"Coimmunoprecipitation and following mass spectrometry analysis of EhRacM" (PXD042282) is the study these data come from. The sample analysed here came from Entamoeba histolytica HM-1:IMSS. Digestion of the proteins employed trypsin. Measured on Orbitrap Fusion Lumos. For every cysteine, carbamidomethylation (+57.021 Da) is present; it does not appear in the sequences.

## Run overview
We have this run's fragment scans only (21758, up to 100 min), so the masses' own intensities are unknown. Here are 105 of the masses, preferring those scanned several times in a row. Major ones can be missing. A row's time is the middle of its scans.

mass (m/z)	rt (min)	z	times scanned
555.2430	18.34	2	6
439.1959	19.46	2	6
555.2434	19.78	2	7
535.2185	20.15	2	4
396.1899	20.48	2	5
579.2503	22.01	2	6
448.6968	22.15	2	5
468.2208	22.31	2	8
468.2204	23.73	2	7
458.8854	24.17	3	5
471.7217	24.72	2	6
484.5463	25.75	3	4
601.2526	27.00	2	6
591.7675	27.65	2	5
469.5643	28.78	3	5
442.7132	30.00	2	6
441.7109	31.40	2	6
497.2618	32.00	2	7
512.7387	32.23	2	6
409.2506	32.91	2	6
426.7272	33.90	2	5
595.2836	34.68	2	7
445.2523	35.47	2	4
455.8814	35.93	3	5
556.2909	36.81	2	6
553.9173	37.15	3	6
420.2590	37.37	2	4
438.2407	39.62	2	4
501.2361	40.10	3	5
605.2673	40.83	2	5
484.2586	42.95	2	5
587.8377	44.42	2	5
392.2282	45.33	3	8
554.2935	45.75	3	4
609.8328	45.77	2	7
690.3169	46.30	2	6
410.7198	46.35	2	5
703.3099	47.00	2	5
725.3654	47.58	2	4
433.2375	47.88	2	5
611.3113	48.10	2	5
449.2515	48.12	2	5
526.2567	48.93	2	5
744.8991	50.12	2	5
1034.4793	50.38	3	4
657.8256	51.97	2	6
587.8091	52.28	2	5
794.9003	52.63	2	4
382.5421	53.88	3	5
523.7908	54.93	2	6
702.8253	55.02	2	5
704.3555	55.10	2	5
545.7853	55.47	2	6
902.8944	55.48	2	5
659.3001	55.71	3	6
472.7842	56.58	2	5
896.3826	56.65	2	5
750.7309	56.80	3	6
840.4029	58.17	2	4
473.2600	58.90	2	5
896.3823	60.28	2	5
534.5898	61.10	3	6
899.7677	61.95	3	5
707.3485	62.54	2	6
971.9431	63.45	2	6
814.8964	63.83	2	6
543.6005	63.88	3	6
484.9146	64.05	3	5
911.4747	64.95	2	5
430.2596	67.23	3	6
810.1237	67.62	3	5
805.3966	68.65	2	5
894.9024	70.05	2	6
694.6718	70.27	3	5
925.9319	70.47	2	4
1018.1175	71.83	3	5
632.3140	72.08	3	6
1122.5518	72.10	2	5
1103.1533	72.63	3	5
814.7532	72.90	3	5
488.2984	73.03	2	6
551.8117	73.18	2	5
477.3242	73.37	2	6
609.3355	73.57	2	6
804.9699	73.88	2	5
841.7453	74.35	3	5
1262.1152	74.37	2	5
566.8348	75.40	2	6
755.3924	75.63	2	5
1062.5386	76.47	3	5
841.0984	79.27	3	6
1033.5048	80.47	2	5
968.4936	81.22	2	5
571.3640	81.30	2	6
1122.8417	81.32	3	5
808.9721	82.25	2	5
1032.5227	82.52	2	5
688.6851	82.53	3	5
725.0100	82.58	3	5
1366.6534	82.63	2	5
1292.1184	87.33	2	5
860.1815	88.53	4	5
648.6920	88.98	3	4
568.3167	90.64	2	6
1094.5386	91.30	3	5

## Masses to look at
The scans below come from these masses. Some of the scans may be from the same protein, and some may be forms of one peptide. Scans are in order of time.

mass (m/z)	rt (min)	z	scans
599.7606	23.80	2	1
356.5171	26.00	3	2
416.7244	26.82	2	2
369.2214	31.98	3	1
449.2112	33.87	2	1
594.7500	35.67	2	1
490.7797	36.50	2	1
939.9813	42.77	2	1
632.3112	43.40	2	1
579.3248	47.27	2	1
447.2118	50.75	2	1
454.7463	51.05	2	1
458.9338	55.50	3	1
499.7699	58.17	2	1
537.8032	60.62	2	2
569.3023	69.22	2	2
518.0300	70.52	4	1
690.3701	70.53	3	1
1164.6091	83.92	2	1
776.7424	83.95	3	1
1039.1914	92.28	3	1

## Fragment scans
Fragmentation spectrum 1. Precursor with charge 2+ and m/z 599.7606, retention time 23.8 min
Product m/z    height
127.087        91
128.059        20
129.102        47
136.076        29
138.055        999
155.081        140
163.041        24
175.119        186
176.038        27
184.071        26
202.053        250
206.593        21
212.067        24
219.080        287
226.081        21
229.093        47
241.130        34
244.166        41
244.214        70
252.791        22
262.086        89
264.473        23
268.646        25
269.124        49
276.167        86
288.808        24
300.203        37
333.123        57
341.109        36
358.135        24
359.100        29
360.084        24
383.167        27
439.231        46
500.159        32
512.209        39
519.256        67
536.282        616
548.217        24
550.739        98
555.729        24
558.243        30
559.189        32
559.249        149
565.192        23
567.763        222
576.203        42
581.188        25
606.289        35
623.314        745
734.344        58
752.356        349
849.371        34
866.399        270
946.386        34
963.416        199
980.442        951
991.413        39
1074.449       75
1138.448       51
ID: AM[Oxidation]NNESPYTR
Certainty: secure, 99%
Protein: Protein kinase domain containing protein (EHI_121880, C4M5D4)
Assigned peaks:
- y1, 175.119
- y2, 276.167
- y3, 439.231
- y4, 536.282
- y5, 623.314
- y6, 752.356
- y7, 866.399
- y8, 980.442
- b2, 219.080
- b3, 333.123
- b5, 576.203
- y4-NH3, 519.256
- y5-NH3, 606.289
- y6-H2O, 734.344
- y7-NH3, 849.371
- y8-NH3, 963.416
- y9-NH3++, 555.729
- b2-CH4SO, 155.081
- b3-CH4SO, 269.124
- b4-CH4SO, 383.167
- b5-CH4SO, 512.209
- a5, 548.217
- precursor-CH4SO++, 567.763
- int NN, 229.093
- int M[Oxidation]N, 262.086
- int NNE, 358.135
- Y immonium, 136.076

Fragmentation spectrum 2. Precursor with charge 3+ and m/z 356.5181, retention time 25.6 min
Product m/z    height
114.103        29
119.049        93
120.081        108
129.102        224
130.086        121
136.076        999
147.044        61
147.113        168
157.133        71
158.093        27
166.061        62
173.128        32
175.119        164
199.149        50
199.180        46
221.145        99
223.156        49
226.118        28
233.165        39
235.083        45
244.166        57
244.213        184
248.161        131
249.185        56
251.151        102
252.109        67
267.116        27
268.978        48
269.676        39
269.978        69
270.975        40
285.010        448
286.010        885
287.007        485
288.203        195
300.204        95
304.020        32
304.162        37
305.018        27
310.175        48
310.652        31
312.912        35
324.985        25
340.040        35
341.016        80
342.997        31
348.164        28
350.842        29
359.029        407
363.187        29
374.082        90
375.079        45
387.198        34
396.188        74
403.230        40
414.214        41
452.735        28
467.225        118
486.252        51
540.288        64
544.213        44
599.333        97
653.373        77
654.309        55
ID: YNHLHDLR
Certainty: secure, 99%
Protein: Ubiquitin carboxyl-terminal hydrolase domain containing protein (EHI_158580, C4M7G2)
Assigned peaks:
- y1, 175.119
- y2, 288.203
- y3, 403.230
- y4, 540.288
- y5, 653.373
- y1-NH3, 158.093
- precursor-NH3+++, 350.842
- Y immonium, 136.076

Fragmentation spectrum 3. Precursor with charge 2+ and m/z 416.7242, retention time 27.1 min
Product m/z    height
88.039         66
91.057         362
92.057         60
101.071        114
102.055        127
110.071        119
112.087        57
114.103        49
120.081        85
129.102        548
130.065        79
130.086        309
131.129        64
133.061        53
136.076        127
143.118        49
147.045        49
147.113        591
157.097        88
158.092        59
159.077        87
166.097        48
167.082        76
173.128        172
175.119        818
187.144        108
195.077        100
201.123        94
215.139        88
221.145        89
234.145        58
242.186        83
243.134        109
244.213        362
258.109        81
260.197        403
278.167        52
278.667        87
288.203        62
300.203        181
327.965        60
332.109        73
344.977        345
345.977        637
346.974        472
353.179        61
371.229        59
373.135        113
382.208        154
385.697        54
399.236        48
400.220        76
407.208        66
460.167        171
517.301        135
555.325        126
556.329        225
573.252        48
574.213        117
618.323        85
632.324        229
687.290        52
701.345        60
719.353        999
ID: ISDEQLK
Certainty: secure, 98%
Protein: non-specific serine/threonine protein kinase (EHI_011510, C4M9I7)
Assigned peaks:
- y1, 147.113
- y2, 260.197
- y4, 517.301
- y5, 632.324
- y6, 719.353
- b2, 201.123
- b5, 573.252
- y1-H2O, 129.102
- y1-NH3, 130.086
- y2-H2O, 242.186
- y3-NH3, 371.229
- y6-H2O, 701.345
- a2, 173.128
- int SDE, 332.109
- int DEQ, 373.135
- int SDEQ, 460.167
- D immonium, 88.039
- Q immonium, 101.071
- E immonium, 102.055

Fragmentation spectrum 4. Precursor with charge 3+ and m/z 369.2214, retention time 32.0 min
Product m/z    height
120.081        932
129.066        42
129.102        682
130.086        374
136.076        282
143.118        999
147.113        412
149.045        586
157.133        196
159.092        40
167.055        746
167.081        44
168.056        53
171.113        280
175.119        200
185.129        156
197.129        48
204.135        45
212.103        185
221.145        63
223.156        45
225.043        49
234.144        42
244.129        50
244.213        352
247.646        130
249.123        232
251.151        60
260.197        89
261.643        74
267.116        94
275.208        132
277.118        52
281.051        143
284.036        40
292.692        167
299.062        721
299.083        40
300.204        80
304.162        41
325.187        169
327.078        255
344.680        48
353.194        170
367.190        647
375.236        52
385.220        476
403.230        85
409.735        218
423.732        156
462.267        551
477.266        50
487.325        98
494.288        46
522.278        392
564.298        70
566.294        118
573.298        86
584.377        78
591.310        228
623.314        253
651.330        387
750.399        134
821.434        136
ID: RLDHPNIIK
Certainty: secure, 99%
Protein: non-specific serine/threonine protein kinase (EHI_011510, C4M9I7)
Assigned peaks:
- y1, 147.113
- y2, 260.197
- y4, 487.325
- y5, 584.377
- y5++, 292.692
- b3, 385.220
- b4, 522.278
- b4++, 261.643
- b6++, 367.190
- b7++, 423.732
- y1-H2O, 129.102
- y1-NH3, 130.086
- int PNI, 325.187

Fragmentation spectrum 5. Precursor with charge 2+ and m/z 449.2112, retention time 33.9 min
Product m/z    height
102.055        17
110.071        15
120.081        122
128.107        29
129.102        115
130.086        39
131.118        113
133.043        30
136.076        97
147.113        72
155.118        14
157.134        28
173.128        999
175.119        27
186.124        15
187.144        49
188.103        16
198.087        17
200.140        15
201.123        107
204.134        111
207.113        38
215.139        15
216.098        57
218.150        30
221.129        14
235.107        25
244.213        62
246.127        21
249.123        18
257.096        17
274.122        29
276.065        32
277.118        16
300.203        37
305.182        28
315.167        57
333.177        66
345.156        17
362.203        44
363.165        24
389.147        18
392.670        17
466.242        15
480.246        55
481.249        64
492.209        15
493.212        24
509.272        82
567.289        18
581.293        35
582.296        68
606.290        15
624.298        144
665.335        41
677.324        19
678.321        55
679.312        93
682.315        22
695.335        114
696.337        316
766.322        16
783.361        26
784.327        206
ID: LCDFGSAK
Certainty: secure, 98%
Protein: Protein kinase domain containing protein (EHI_121880, C4M5D4)
Assigned peaks:
- y1, 147.113
- y2, 218.150
- y3, 305.182
- y4, 362.203
- y5, 509.272
- y6, 624.298
- y7, 784.327
- y7++, 392.670
- b2, 274.122
- b3, 389.147
- y1-H2O, 129.102
- y1-NH3, 130.086
- y2-H2O, 200.140
- y2-NH3, 201.123
- y6-H2O, 606.290
- y7-H2O, 766.322
- a2, 246.127
- int GSA-H2O, 198.087
- int GSA, 216.098
- int FGSA, 363.165
- F immonium, 120.081
- C(cam) immonium, 133.043
Likely co-fragmented peptide: SINTFEGK [z=2] - y2 204.134, b3 315.167, y3 333.177, y4 480.246, y5 581.293, y6 695.335

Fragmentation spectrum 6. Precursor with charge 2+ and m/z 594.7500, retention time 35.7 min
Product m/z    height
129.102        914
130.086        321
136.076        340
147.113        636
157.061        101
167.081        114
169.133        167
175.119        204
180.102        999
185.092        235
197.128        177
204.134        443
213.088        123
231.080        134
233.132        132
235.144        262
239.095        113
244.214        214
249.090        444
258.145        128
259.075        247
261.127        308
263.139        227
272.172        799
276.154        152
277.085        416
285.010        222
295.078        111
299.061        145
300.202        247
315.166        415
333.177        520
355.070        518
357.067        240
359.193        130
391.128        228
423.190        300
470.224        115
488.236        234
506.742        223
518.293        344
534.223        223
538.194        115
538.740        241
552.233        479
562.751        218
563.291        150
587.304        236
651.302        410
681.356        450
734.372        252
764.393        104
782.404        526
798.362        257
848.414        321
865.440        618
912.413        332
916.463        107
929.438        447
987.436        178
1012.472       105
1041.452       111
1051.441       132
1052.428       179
ID: M[Oxidation]ENFVEM[Oxidation]EK
Certainty: secure, 99%
Protein: Protein kinase domain containing protein (EHI_121880, C4M5D4)
Assigned peaks:
- y1, 147.113
- y2, 276.154
- y3, 423.190
- y4, 552.233
- y5, 651.302
- y6, 798.362
- y7, 912.413
- y8, 1041.452
- b2, 277.085
- b3, 391.128
- b4, 538.194
- y1-H2O, 129.102
- y1-NH3, 130.086
- y2-H2O, 258.145
- y3-CH4SO, 359.193
- y4-CH4SO, 488.236
- y4-H2O, 534.223
- y5-CH4SO, 587.304
- y6-CH4SO, 734.372
- y7-CH4SO, 848.414
- b2-CH4SO, 213.088
- b2-H2O, 259.075
- a2, 249.090
- precursor-CH4SO++, 562.751
Likely co-fragmented peptide: IM[Oxidation]M[Oxidation]TYGGGSIK [z=2] - b2 261.127, y6 518.293, y7 681.356, y8 782.404, y9 929.438

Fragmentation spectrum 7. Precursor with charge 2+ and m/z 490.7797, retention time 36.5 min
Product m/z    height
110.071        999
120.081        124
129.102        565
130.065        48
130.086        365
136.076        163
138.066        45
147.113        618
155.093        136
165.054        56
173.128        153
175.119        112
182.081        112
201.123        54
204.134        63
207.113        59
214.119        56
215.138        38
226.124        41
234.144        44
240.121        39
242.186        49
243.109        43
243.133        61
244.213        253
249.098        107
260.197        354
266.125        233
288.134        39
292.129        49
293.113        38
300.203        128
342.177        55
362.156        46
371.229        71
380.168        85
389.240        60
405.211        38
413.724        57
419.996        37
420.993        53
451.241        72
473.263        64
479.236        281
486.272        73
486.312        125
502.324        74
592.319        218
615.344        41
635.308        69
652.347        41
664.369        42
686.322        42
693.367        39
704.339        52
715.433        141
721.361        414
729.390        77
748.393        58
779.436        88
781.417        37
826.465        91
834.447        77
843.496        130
ID: HQNVLELK
Certainty: secure, 99%
Protein: Protein kinase domain containing protein (EHI_121880, C4M5D4)
Assigned peaks:
- y1, 147.113
- y2, 260.197
- y3, 389.240
- y4, 502.324
- y6, 715.433
- y7, 843.496
- b2, 266.125
- b3, 380.168
- b4, 479.236
- b4++, 240.121
- b5, 592.319
- b6, 721.361
- b7, 834.447
- y1-H2O, 129.102
- y1-NH3, 130.086
- y2-H2O, 242.186
- y3-H2O, 371.229
- y7-NH3, 826.465
- b2-NH3, 249.098
- b3-H2O, 362.156
- b6-NH3, 704.339
- a4, 451.241
- a6, 693.367
- int NV, 214.119
- int LE-CO, 215.138
- int QN, 243.109
- int LE, 243.133
- int QNV, 342.177
- H immonium, 110.071

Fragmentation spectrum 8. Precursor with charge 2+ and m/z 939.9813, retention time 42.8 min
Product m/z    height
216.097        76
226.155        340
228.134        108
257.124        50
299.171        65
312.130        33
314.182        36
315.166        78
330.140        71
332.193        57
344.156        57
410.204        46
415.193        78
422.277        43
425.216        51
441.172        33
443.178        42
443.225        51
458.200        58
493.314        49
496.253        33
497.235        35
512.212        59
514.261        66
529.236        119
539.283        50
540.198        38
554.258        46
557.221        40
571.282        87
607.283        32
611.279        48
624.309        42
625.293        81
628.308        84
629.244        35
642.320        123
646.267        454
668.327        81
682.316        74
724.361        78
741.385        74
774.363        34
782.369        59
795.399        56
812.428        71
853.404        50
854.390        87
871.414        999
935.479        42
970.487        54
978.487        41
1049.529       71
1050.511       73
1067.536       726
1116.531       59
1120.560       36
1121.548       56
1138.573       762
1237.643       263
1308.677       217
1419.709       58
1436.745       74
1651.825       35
ID: INSQQAVAPVPKPSEENA
Certainty: secure, 99%
Protein: Protein kinase domain containing protein (EHI_121880, C4M5D4)
Assigned peaks:
- y6, 646.267
- y7, 774.363
- y8, 871.414
- y9, 970.487
- y10, 1067.536
- y11, 1138.573
- y12, 1237.643
- y13, 1308.677
- y14, 1436.745
- y16, 1651.825
- b2, 228.134
- b3, 315.166
- b4, 443.225
- b5, 571.282
- b6, 642.320
- b7, 741.385
- b8, 812.428
- y6-NH3, 629.244
- y8-H2O, 853.404
- y8-NH3, 854.390
- y10-H2O, 1049.529
- y10-NH3, 1050.511
- y11-H2O, 1120.560
- y11-NH3, 1121.548
- y14-NH3, 1419.709
- b4-H2O, 425.216
- b5-NH3, 554.258
- b6-H2O, 624.309
- b6-NH3, 625.293
- b7-NH3, 724.361
- b8-NH3, 795.399
- int SQ, 216.097
- int PK, 226.155
- int QQ, 257.124
- int QAV, 299.171
- int NSQ-H2O, 312.130
- int NSQ, 330.140
- int SQQ, 344.156
- int SQQA, 415.193
- int PVPK, 422.277
- int PSEE, 443.178
- int NSQQ, 458.200
- int PKPSE, 539.283
- int PSEEN, 557.221
- int PKPSEE, 668.327

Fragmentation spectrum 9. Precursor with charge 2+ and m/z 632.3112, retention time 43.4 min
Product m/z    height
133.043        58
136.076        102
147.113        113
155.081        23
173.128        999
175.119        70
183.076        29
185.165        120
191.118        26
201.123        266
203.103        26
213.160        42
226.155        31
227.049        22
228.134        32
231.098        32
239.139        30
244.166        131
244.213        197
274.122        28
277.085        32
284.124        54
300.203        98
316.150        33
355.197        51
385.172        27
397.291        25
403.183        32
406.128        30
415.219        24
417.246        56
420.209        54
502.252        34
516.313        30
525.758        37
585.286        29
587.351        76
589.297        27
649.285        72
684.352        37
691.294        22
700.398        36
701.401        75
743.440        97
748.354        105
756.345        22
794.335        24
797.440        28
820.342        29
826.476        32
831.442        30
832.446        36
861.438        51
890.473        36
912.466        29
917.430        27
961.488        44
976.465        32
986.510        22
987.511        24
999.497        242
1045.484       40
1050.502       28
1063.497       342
ID: TVSDIVM[Oxidation]EEPK
Certainty: secure, 99%
Protein: non-specific serine/threonine protein kinase (EHI_011510, C4M9I7)
Assigned peaks:
- y1, 147.113
- y2, 244.166
- y4, 502.252
- y5, 649.285
- y6, 748.354
- y7, 861.438
- y8, 976.465
- y9, 1063.497
- b2, 201.123
- b4, 403.183
- y2-H2O, 226.155
- y3-H2O, 355.197
- y5-CH4SO, 585.286
- y6-CH4SO, 684.352
- y7-CH4SO, 797.440
- y8-CH4SO, 912.466
- y9-CH4SO, 999.497
- y9-H2O, 1045.484
- b4-H2O, 385.172
- a2, 173.128
- int IV-CO, 185.165
- int IV, 213.160
- int M[Oxidation]E, 277.085
- int SDI, 316.150
- int M[Oxidation]EE, 406.128
- int VSDI, 415.219

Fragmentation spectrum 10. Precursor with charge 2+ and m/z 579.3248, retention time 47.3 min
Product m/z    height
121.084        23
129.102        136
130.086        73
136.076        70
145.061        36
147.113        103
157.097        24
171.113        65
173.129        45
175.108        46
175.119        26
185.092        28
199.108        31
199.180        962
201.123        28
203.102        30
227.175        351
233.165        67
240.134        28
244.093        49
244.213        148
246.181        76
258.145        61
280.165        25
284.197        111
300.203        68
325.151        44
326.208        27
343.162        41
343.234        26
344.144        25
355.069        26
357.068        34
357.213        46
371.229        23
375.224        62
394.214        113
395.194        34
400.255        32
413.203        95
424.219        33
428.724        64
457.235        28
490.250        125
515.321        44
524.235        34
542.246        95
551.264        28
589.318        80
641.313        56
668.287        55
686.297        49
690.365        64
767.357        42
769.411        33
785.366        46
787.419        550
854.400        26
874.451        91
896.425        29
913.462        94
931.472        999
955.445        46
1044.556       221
ID: ILGSPTVDEVK
Certainty: secure, 99%
Protein: Protein kinase domain containing protein (EHI_121880, C4M5D4)
Assigned peaks:
- y1, 147.113
- y2, 246.181
- y3, 375.224
- y4, 490.250
- y5, 589.318
- y6, 690.365
- y7, 787.419
- y7++, 394.214
- y8, 874.451
- y9, 931.472
- y10, 1044.556
- b2, 227.175
- b3, 284.197
- b4, 371.229
- y1-H2O, 129.102
- y1-NH3, 130.086
- y3-H2O, 357.213
- y7-H2O, 769.411
- y8-H2O++, 428.724
- y9-H2O, 913.462
- y9-H2O++, 457.235
- a2, 199.180
- a4, 343.234
- int GS, 145.061
- int SP-CO, 157.097
- int LG, 171.113
- int TV-CO, 173.129
- int SP, 185.092
- int PT, 199.108
- int TV, 201.123
- int LGS-H2O, 240.134
- int LGS, 258.145
- int GSPT, 343.162
- int VDE, 344.144
- int PTVD, 413.203
- int PTVDE, 542.246
- int PTVDEV, 641.313

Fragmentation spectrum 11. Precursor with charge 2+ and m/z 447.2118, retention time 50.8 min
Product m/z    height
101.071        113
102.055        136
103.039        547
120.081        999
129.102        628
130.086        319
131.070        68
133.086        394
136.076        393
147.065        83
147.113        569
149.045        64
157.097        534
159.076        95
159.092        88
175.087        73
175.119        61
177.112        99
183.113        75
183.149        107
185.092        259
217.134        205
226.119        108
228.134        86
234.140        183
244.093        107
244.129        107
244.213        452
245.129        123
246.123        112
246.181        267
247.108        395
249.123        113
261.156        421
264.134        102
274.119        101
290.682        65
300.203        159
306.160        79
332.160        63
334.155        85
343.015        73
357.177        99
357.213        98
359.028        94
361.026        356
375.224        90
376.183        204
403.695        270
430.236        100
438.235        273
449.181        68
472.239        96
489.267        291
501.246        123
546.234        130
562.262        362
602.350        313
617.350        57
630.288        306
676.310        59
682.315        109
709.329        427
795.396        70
ID: SPFWDNK
Certainty: secure, 99%
Protein: non-specific serine/threonine protein kinase (EHI_011510, C4M9I7)
Assigned peaks:
- y1, 147.113
- y2, 261.156
- y3, 376.183
- y4, 562.262
- y5, 709.329
- y6++, 403.695
- b2, 185.092
- b3, 332.160
- y1-H2O, 129.102
- y1-NH3, 130.086
- y2-NH3, 244.129
- a2, 157.097
- int FWD, 449.181
- int PFWD, 546.234
- F immonium, 120.081
- W immonium, 159.092

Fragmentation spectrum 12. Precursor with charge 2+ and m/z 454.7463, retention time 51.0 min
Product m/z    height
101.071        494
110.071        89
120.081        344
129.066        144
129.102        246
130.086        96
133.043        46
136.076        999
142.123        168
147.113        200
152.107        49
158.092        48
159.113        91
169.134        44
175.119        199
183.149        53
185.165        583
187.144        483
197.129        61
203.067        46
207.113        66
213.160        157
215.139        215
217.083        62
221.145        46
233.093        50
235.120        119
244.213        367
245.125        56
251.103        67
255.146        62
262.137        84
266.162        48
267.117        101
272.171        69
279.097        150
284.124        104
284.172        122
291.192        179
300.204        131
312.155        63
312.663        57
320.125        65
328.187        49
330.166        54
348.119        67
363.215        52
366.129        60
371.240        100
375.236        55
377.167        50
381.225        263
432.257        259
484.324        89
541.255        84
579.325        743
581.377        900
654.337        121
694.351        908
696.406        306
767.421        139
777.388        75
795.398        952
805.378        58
ID: ITDFGLSR
Certainty: secure, 98%
Protein: non-specific serine/threonine protein kinase (EHI_011510, C4M9I7)
Assigned peaks:
- y1, 175.119
- y3, 375.236
- y4, 432.257
- y5, 579.325
- y6, 694.351
- y7, 795.398
- b2, 215.139
- b3, 330.166
- y1-NH3, 158.092
- y2-NH3, 245.125
- y7-H2O, 777.388
- b2-H2O, 197.129
- b3-H2O, 312.155
- a2, 187.144
- int DFG, 320.125
- F immonium, 120.081
Likely co-fragmented peptide: GAYDSVLLCPHK [z=3] - b2 129.066, y1 147.113, y2 284.172, y3 381.225, y4 541.255, y5 654.337, y6 767.421

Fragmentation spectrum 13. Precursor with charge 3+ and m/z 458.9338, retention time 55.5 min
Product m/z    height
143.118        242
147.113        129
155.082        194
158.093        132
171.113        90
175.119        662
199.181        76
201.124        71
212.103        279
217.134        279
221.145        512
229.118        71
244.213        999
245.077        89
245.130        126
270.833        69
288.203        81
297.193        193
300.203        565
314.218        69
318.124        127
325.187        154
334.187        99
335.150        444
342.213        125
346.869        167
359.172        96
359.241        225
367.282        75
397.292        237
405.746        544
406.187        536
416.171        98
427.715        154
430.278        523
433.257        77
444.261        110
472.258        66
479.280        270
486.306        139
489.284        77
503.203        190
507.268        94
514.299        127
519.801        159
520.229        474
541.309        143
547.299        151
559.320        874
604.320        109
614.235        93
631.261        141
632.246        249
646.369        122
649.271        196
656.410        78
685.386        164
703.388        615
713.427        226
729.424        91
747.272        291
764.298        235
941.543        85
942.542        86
ID: VPHVGGVGIEAALR
Certainty: secure, 99%
Protein: Protein kinase domain containing protein (EHI_121880, C4M5D4)
Assigned peaks:
- y1, 175.119
- y2, 288.203
- y3, 359.241
- y4, 430.278
- y5, 559.320
- y7, 729.424
- y10, 942.542
- b3, 334.187
- b4, 433.257
- b4++, 217.134
- b6, 547.299
- b7, 646.369
- b8, 703.388
- y1-NH3, 158.093
- y3-NH3, 342.213
- y5-H2O, 541.309
- y8-H2O++, 405.746

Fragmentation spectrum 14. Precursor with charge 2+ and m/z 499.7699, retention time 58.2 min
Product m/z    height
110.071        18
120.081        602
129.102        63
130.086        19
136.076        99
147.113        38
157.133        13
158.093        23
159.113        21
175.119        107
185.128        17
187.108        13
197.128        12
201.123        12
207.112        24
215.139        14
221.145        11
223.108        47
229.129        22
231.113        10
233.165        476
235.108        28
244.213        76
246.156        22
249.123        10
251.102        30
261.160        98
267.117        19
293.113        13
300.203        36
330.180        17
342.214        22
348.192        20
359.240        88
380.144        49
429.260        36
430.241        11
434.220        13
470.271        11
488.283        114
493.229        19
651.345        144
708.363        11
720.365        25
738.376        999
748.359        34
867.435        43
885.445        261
ID: LFSYELAR
Certainty: secure, 99%
Protein: Protein kinase domain containing protein (EHI_121880, C4M5D4)
Assigned peaks:
- y1, 175.119
- y2, 246.156
- y3, 359.240
- y4, 488.283
- y5, 651.345
- y6, 738.376
- y7, 885.445
- b2, 261.160
- b3, 348.192
- y1-NH3, 158.093
- y2-NH3, 229.129
- y3-NH3, 342.214
- y4-H2O, 470.271
- y6-H2O, 720.365
- y7-H2O, 867.435
- y7-H2O++, 434.220
- b3-H2O, 330.180
- a2, 233.165
- int LA-CO, 157.133
- int LA, 185.128
- int FS-CO, 207.112
- int SY-CO, 223.108
- int FS, 235.108
- int SY, 251.102
- int YE, 293.113
- int SYE, 380.144
- int SYEL, 493.229
- F immonium, 120.081
- Y immonium, 136.076

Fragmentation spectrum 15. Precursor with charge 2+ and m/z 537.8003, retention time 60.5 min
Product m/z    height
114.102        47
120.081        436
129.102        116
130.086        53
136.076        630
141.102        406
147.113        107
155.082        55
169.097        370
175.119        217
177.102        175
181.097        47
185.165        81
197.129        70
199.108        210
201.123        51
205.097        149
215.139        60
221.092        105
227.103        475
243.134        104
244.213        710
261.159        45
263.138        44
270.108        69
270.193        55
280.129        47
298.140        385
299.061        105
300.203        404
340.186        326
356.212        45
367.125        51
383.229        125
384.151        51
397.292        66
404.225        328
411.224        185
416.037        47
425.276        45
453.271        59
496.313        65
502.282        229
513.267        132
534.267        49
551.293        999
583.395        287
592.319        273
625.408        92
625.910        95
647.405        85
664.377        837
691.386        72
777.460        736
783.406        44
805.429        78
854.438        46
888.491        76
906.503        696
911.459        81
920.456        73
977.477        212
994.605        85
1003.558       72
ID: APELIFGATR
Certainty: secure, 99%
Protein: Protein kinase domain containing protein (EHI_121880, C4M5D4)
Assigned peaks:
- y1, 175.119
- y4, 404.225
- y5, 551.293
- y6, 664.377
- y7, 777.460
- y8, 906.503
- y9, 1003.558
- y9++, 502.282
- b2, 169.097
- b3, 298.140
- b4, 411.224
- y5-NH3, 534.267
- y8-H2O, 888.491
- b3-H2O, 280.129
- a2, 141.102
- a4, 383.229
- int FG-CO, 177.102
- int PE-CO, 199.108
- int FG, 205.097
- int EL-CO, 215.139
- int PE, 227.103
- int EL, 243.134
- int IF, 261.159
- int PEL, 340.186
- int PELI, 453.271
- F immonium, 120.081

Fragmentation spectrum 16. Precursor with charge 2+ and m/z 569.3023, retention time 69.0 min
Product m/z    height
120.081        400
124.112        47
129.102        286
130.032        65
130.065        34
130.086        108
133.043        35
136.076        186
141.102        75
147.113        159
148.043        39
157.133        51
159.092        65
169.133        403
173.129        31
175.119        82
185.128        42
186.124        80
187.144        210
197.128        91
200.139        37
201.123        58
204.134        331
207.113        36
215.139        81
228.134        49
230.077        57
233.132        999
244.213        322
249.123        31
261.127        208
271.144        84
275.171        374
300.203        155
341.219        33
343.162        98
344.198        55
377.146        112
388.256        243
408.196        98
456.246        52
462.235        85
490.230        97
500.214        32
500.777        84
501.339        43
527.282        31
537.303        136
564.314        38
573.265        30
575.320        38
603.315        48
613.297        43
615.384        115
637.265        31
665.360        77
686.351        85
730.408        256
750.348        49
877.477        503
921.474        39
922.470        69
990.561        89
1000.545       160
ID: M[Oxidation]LFDNILAGK
Certainty: secure, 99%
Protein: non-specific serine/threonine protein kinase (EHI_011510, C4M9I7)
Assigned peaks:
- y1, 147.113
- y2, 204.134
- y3, 275.171
- y4, 388.256
- y5, 501.339
- y6, 615.384
- y7, 730.408
- y8, 877.477
- y9, 990.561
- b2, 261.127
- b3, 408.196
- b5, 637.265
- b6, 750.348
- y1-H2O, 129.102
- y1-NH3, 130.086
- y2-H2O, 186.124
- b2-CH4SO, 197.128
- b3-CH4SO, 344.198
- b5-CH4SO, 573.265
- b6-CH4SO, 686.351
- a2, 233.132
- precursor-CH4SO++, 537.303
- int LA-CO, 157.133
- int LA, 185.128
- int NI-CO, 200.139
- int NI, 228.134
- int DN, 230.077
- int NIL, 341.219
- int DNI, 343.162
- int FDN, 377.146
- int DNIL, 456.246
- int LFDN, 490.230
- F immonium, 120.081

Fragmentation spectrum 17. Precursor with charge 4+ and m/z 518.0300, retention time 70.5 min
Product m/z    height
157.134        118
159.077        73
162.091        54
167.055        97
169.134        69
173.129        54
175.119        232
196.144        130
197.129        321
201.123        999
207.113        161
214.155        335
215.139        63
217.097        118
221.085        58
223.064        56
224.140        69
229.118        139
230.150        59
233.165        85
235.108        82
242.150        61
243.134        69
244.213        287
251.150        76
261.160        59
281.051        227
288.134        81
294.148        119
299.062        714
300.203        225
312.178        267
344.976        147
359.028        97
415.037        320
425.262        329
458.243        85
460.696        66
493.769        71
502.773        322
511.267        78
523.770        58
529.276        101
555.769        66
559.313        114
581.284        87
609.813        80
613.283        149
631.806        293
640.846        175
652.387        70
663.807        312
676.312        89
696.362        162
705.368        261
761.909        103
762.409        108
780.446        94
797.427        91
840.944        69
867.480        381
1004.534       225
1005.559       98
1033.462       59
ID: QIFSALEYLHSQNIIHR
Certainty: secure, 99%
Protein: non-specific serine/threonine protein kinase (EHI_011510, C4M9I7)
Assigned peaks:
- y1, 175.119
- y2, 312.178
- y3, 425.262
- y5, 652.387
- y6, 780.446
- y7, 867.480
- y8, 1004.534
- y8++, 502.773
- y9++, 559.313
- y10++, 640.846
- y11++, 705.368
- y12++, 761.909
- y13++, 797.427
- y14++, 840.944
- b2, 242.150
- y8-H2O++, 493.769
- y11-H2O++, 696.362
- b2-H2O, 224.140
- b4-H2O, 458.243
- b5-H2O, 529.276
- a2, 214.155
- y12++ isotope, 762.409

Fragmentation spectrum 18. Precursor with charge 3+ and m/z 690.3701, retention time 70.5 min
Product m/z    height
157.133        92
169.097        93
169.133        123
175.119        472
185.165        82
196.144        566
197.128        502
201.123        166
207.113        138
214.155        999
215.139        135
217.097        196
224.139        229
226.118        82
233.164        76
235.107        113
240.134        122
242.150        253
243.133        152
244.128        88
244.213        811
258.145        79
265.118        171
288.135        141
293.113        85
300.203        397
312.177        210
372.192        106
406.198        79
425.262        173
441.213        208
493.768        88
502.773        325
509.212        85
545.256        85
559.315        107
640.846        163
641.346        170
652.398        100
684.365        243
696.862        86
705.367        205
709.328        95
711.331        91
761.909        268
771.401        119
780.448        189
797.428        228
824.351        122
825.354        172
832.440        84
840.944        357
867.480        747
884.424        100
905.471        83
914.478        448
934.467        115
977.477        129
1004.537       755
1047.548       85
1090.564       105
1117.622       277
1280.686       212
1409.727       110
The same neutral mass as scan 17, at another charge and at about the same time. Recurring here: that scan's y8, y8++, y9++, y10++, y11++, y12++, y13++ and y14++.
ID: QIFSALEYLHSQNIIHR
Certainty: secure, 99%
Protein: non-specific serine/threonine protein kinase (EHI_011510, C4M9I7)
Assigned peaks:
- y1, 175.119
- y2, 312.177
- y3, 425.262
- y6, 780.448
- y7, 867.480
- y8, 1004.537
- y8++, 502.773
- y9, 1117.622
- y9++, 559.315
- y10, 1280.686
- y10++, 640.846
- y11, 1409.727
- y11++, 705.367
- y12++, 761.909
- y13++, 797.428
- y14++, 840.944
- y15++, 914.478
- b2, 242.150
- y8-H2O++, 493.768
- y15-H2O++, 905.471
- b2-H2O, 224.139
- b3-NH3, 372.192
- b7-H2O, 771.401
- b8-H2O, 934.467
- b9-H2O, 1047.548
- a2, 214.155
- precursor-H2O+++, 684.365
- int FS-CO, 207.113
- int LE-CO, 215.139
- int FS-H2O, 217.097
- int FS, 235.107
- int LE, 243.133
- int EY-CO, 265.118
- int EY, 293.113
- int LEY, 406.198
- y10++ isotope, 641.346

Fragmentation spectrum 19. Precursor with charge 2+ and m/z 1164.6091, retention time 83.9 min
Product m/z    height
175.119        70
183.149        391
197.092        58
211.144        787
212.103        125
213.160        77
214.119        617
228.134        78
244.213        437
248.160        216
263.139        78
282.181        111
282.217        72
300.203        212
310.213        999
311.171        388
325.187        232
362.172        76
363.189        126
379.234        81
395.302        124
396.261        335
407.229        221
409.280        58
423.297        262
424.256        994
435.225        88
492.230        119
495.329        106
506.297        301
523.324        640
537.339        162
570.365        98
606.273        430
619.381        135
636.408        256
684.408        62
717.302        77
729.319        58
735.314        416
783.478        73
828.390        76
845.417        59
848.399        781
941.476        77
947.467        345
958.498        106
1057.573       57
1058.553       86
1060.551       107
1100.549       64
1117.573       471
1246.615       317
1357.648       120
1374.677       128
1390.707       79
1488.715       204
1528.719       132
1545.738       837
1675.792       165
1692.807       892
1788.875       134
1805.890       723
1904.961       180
ID: VNPLVIFGNQEGLVLENEDTK
Certainty: secure, 99%
Protein: Protein kinase domain containing protein (EHI_121880, C4M5D4)
Assigned peaks:
- y2, 248.160
- y3, 363.189
- y4, 492.230
- y5, 606.273
- y6, 735.314
- y7, 848.399
- y8, 947.467
- y9, 1060.551
- y10, 1117.573
- y11, 1246.615
- y12, 1374.677
- y13, 1488.715
- y14, 1545.738
- y15, 1692.807
- y16, 1805.890
- y17, 1904.961
- b2, 214.119
- b3, 311.171
- b4, 424.256
- b5, 523.324
- b6, 636.408
- b7, 783.478
- y6-H2O, 717.302
- y10-NH3, 1100.549
- y12-NH3, 1357.648
- y14-NH3, 1528.719
- y15-NH3, 1675.792
- y16-NH3, 1788.875
- b2-NH3, 197.092
- b4-NH3, 407.229
- b5-NH3, 506.297
- b6-NH3, 619.381
- a4, 396.261
- a5, 495.329
- int PL-CO, 183.149
- int PL, 211.144
- int NP, 212.103
- int LV, 213.160
- int PLV, 310.213
- int NPL, 325.187
- int PLVI, 423.297
- int PLVIF, 570.365

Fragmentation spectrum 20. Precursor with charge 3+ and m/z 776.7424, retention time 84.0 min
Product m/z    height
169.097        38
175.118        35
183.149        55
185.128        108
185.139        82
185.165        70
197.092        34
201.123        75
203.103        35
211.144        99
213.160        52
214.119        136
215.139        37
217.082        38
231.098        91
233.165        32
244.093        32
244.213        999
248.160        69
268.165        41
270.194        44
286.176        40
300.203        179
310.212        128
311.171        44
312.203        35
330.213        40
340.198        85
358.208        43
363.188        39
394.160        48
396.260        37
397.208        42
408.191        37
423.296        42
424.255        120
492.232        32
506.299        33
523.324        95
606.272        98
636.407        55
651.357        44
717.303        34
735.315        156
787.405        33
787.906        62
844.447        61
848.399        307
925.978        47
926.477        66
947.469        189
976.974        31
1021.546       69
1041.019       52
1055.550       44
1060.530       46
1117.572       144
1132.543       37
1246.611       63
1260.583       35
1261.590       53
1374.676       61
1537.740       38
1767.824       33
The same neutral mass as scan 19, at another charge and at about the same time. Shared peaks include that scan's y4, y5, y6, y7, y8, y10, y11 and y12.
ID: VNPLVIFGNQEGLVLENEDTK
Certainty: secure, 99%
Protein: Protein kinase domain containing protein (EHI_121880, C4M5D4)
Assigned peaks:
- y2, 248.160
- y3, 363.188
- y4, 492.232
- y5, 606.272
- y6, 735.315
- y7, 848.399
- y8, 947.469
- y10, 1117.572
- y11, 1246.611
- y12, 1374.676
- b2, 214.119
- b3, 311.171
- b4, 424.255
- b5, 523.324
- b6, 636.407
- y6-H2O, 717.303
- b2-NH3, 197.092
- b5-NH3, 506.299
- a4, 396.260
- int PLV, 310.212
- int PLVI, 423.296

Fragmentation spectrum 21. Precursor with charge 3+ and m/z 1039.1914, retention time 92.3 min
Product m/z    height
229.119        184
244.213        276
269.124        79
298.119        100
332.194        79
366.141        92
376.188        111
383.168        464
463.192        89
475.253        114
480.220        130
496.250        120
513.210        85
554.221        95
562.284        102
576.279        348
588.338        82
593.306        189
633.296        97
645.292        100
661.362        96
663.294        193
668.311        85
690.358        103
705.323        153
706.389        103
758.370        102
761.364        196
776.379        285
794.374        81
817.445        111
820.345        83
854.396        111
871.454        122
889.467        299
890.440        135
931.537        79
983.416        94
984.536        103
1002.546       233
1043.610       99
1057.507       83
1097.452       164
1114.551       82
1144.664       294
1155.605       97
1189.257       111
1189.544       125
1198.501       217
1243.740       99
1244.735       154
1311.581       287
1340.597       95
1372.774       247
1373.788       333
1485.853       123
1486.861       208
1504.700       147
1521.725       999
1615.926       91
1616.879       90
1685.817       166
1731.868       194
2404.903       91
ID: DLFTEGLLLPNGNPLPILTNYDENEWK
Certainty: secure, 99%
Protein: Protein kinase domain containing protein (EHI_121880, C4M5D4)
Assigned peaks:
- y4, 576.279
- y5, 705.323
- y6, 820.345
- y7, 983.416
- y8, 1097.452
- y9, 1198.501
- y10, 1311.581
- y12, 1521.725
- y12++, 761.364
- y14, 1731.868
- y18++, 1057.507
- b2, 229.119
- b3, 376.188
- b6, 663.294
- b7, 776.379
- b8, 889.467
- b9, 1002.546
- y12-NH3, 1504.700
- b6-H2O, 645.292
- b7-H2O, 758.370
- b8-H2O, 871.454
- b9-H2O, 984.536
- int PNG, 269.124
- int PNGN, 383.168
- int PNGNP, 480.220
- int PNGNPL, 593.306

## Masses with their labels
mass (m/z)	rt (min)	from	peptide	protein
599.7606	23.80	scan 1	AM[Oxidation]NNESPYTR	Protein kinase domain containing protein (C4M5D4)
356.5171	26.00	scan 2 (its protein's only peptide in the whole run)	YNHLHDLR	Ubiquitin carboxyl-terminal hydrolase domain containing protein (C4M7G2) (rests on one peptide)
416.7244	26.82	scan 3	ISDEQLK	non-specific serine/threonine protein kinase (C4M9I7)
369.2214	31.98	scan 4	RLDHPNIIK	non-specific serine/threonine protein kinase (C4M9I7)
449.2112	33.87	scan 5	LCDFGSAK	Protein kinase domain containing protein (C4M5D4)
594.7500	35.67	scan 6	M[Oxidation]ENFVEM[Oxidation]EK	Protein kinase domain containing protein (C4M5D4)
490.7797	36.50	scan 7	HQNVLELK	Protein kinase domain containing protein (C4M5D4)
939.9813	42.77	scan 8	INSQQAVAPVPKPSEENA	Protein kinase domain containing protein (C4M5D4)
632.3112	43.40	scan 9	TVSDIVM[Oxidation]EEPK	non-specific serine/threonine protein kinase (C4M9I7)
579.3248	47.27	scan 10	ILGSPTVDEVK	Protein kinase domain containing protein (C4M5D4)
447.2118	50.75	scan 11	SPFWDNK	non-specific serine/threonine protein kinase (C4M9I7)
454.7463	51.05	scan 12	ITDFGLSR	non-specific serine/threonine protein kinase (C4M9I7)
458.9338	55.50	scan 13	VPHVGGVGIEAALR	Protein kinase domain containing protein (C4M5D4)
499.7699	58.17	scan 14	LFSYELAR	Protein kinase domain containing protein (C4M5D4)
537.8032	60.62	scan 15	APELIFGATR	Protein kinase domain containing protein (C4M5D4)
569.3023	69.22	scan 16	M[Oxidation]LFDNILAGK	non-specific serine/threonine protein kinase (C4M9I7)
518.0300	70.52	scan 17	QIFSALEYLHSQNIIHR	non-specific serine/threonine protein kinase (C4M9I7)
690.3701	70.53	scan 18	QIFSALEYLHSQNIIHR	non-specific serine/threonine protein kinase (C4M9I7)
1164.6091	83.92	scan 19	VNPLVIFGNQEGLVLENEDTK	Protein kinase domain containing protein (C4M5D4)
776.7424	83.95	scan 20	VNPLVIFGNQEGLVLENEDTK	Protein kinase domain containing protein (C4M5D4)
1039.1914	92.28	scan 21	DLFTEGLLLPNGNPLPILTNYDENEWK	Protein kinase domain containing protein (C4M5D4)

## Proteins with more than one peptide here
- Scans 1, 5, 6, 7, 8, 10, 13, 14, 15, 19, 20 and 21: 11 peptides of Protein kinase domain containing protein (EHI_121880, C4M5D4). These scans cover residues 12-32, 83-90, 134-141, 172-179, 198-207, 246-280, 317-343, 354-362 and 365-382 of its 382 residues.
- Scans 3, 4, 9, 11, 12, 16, 17 and 18: 7 peptides of non-specific serine/threonine protein kinase (EHI_011510, C4M9I7). These scans cover residues 179-187, 231-247, 266-273, 335-344, 349-355, 390-396 and 398-408 of its 424 residues.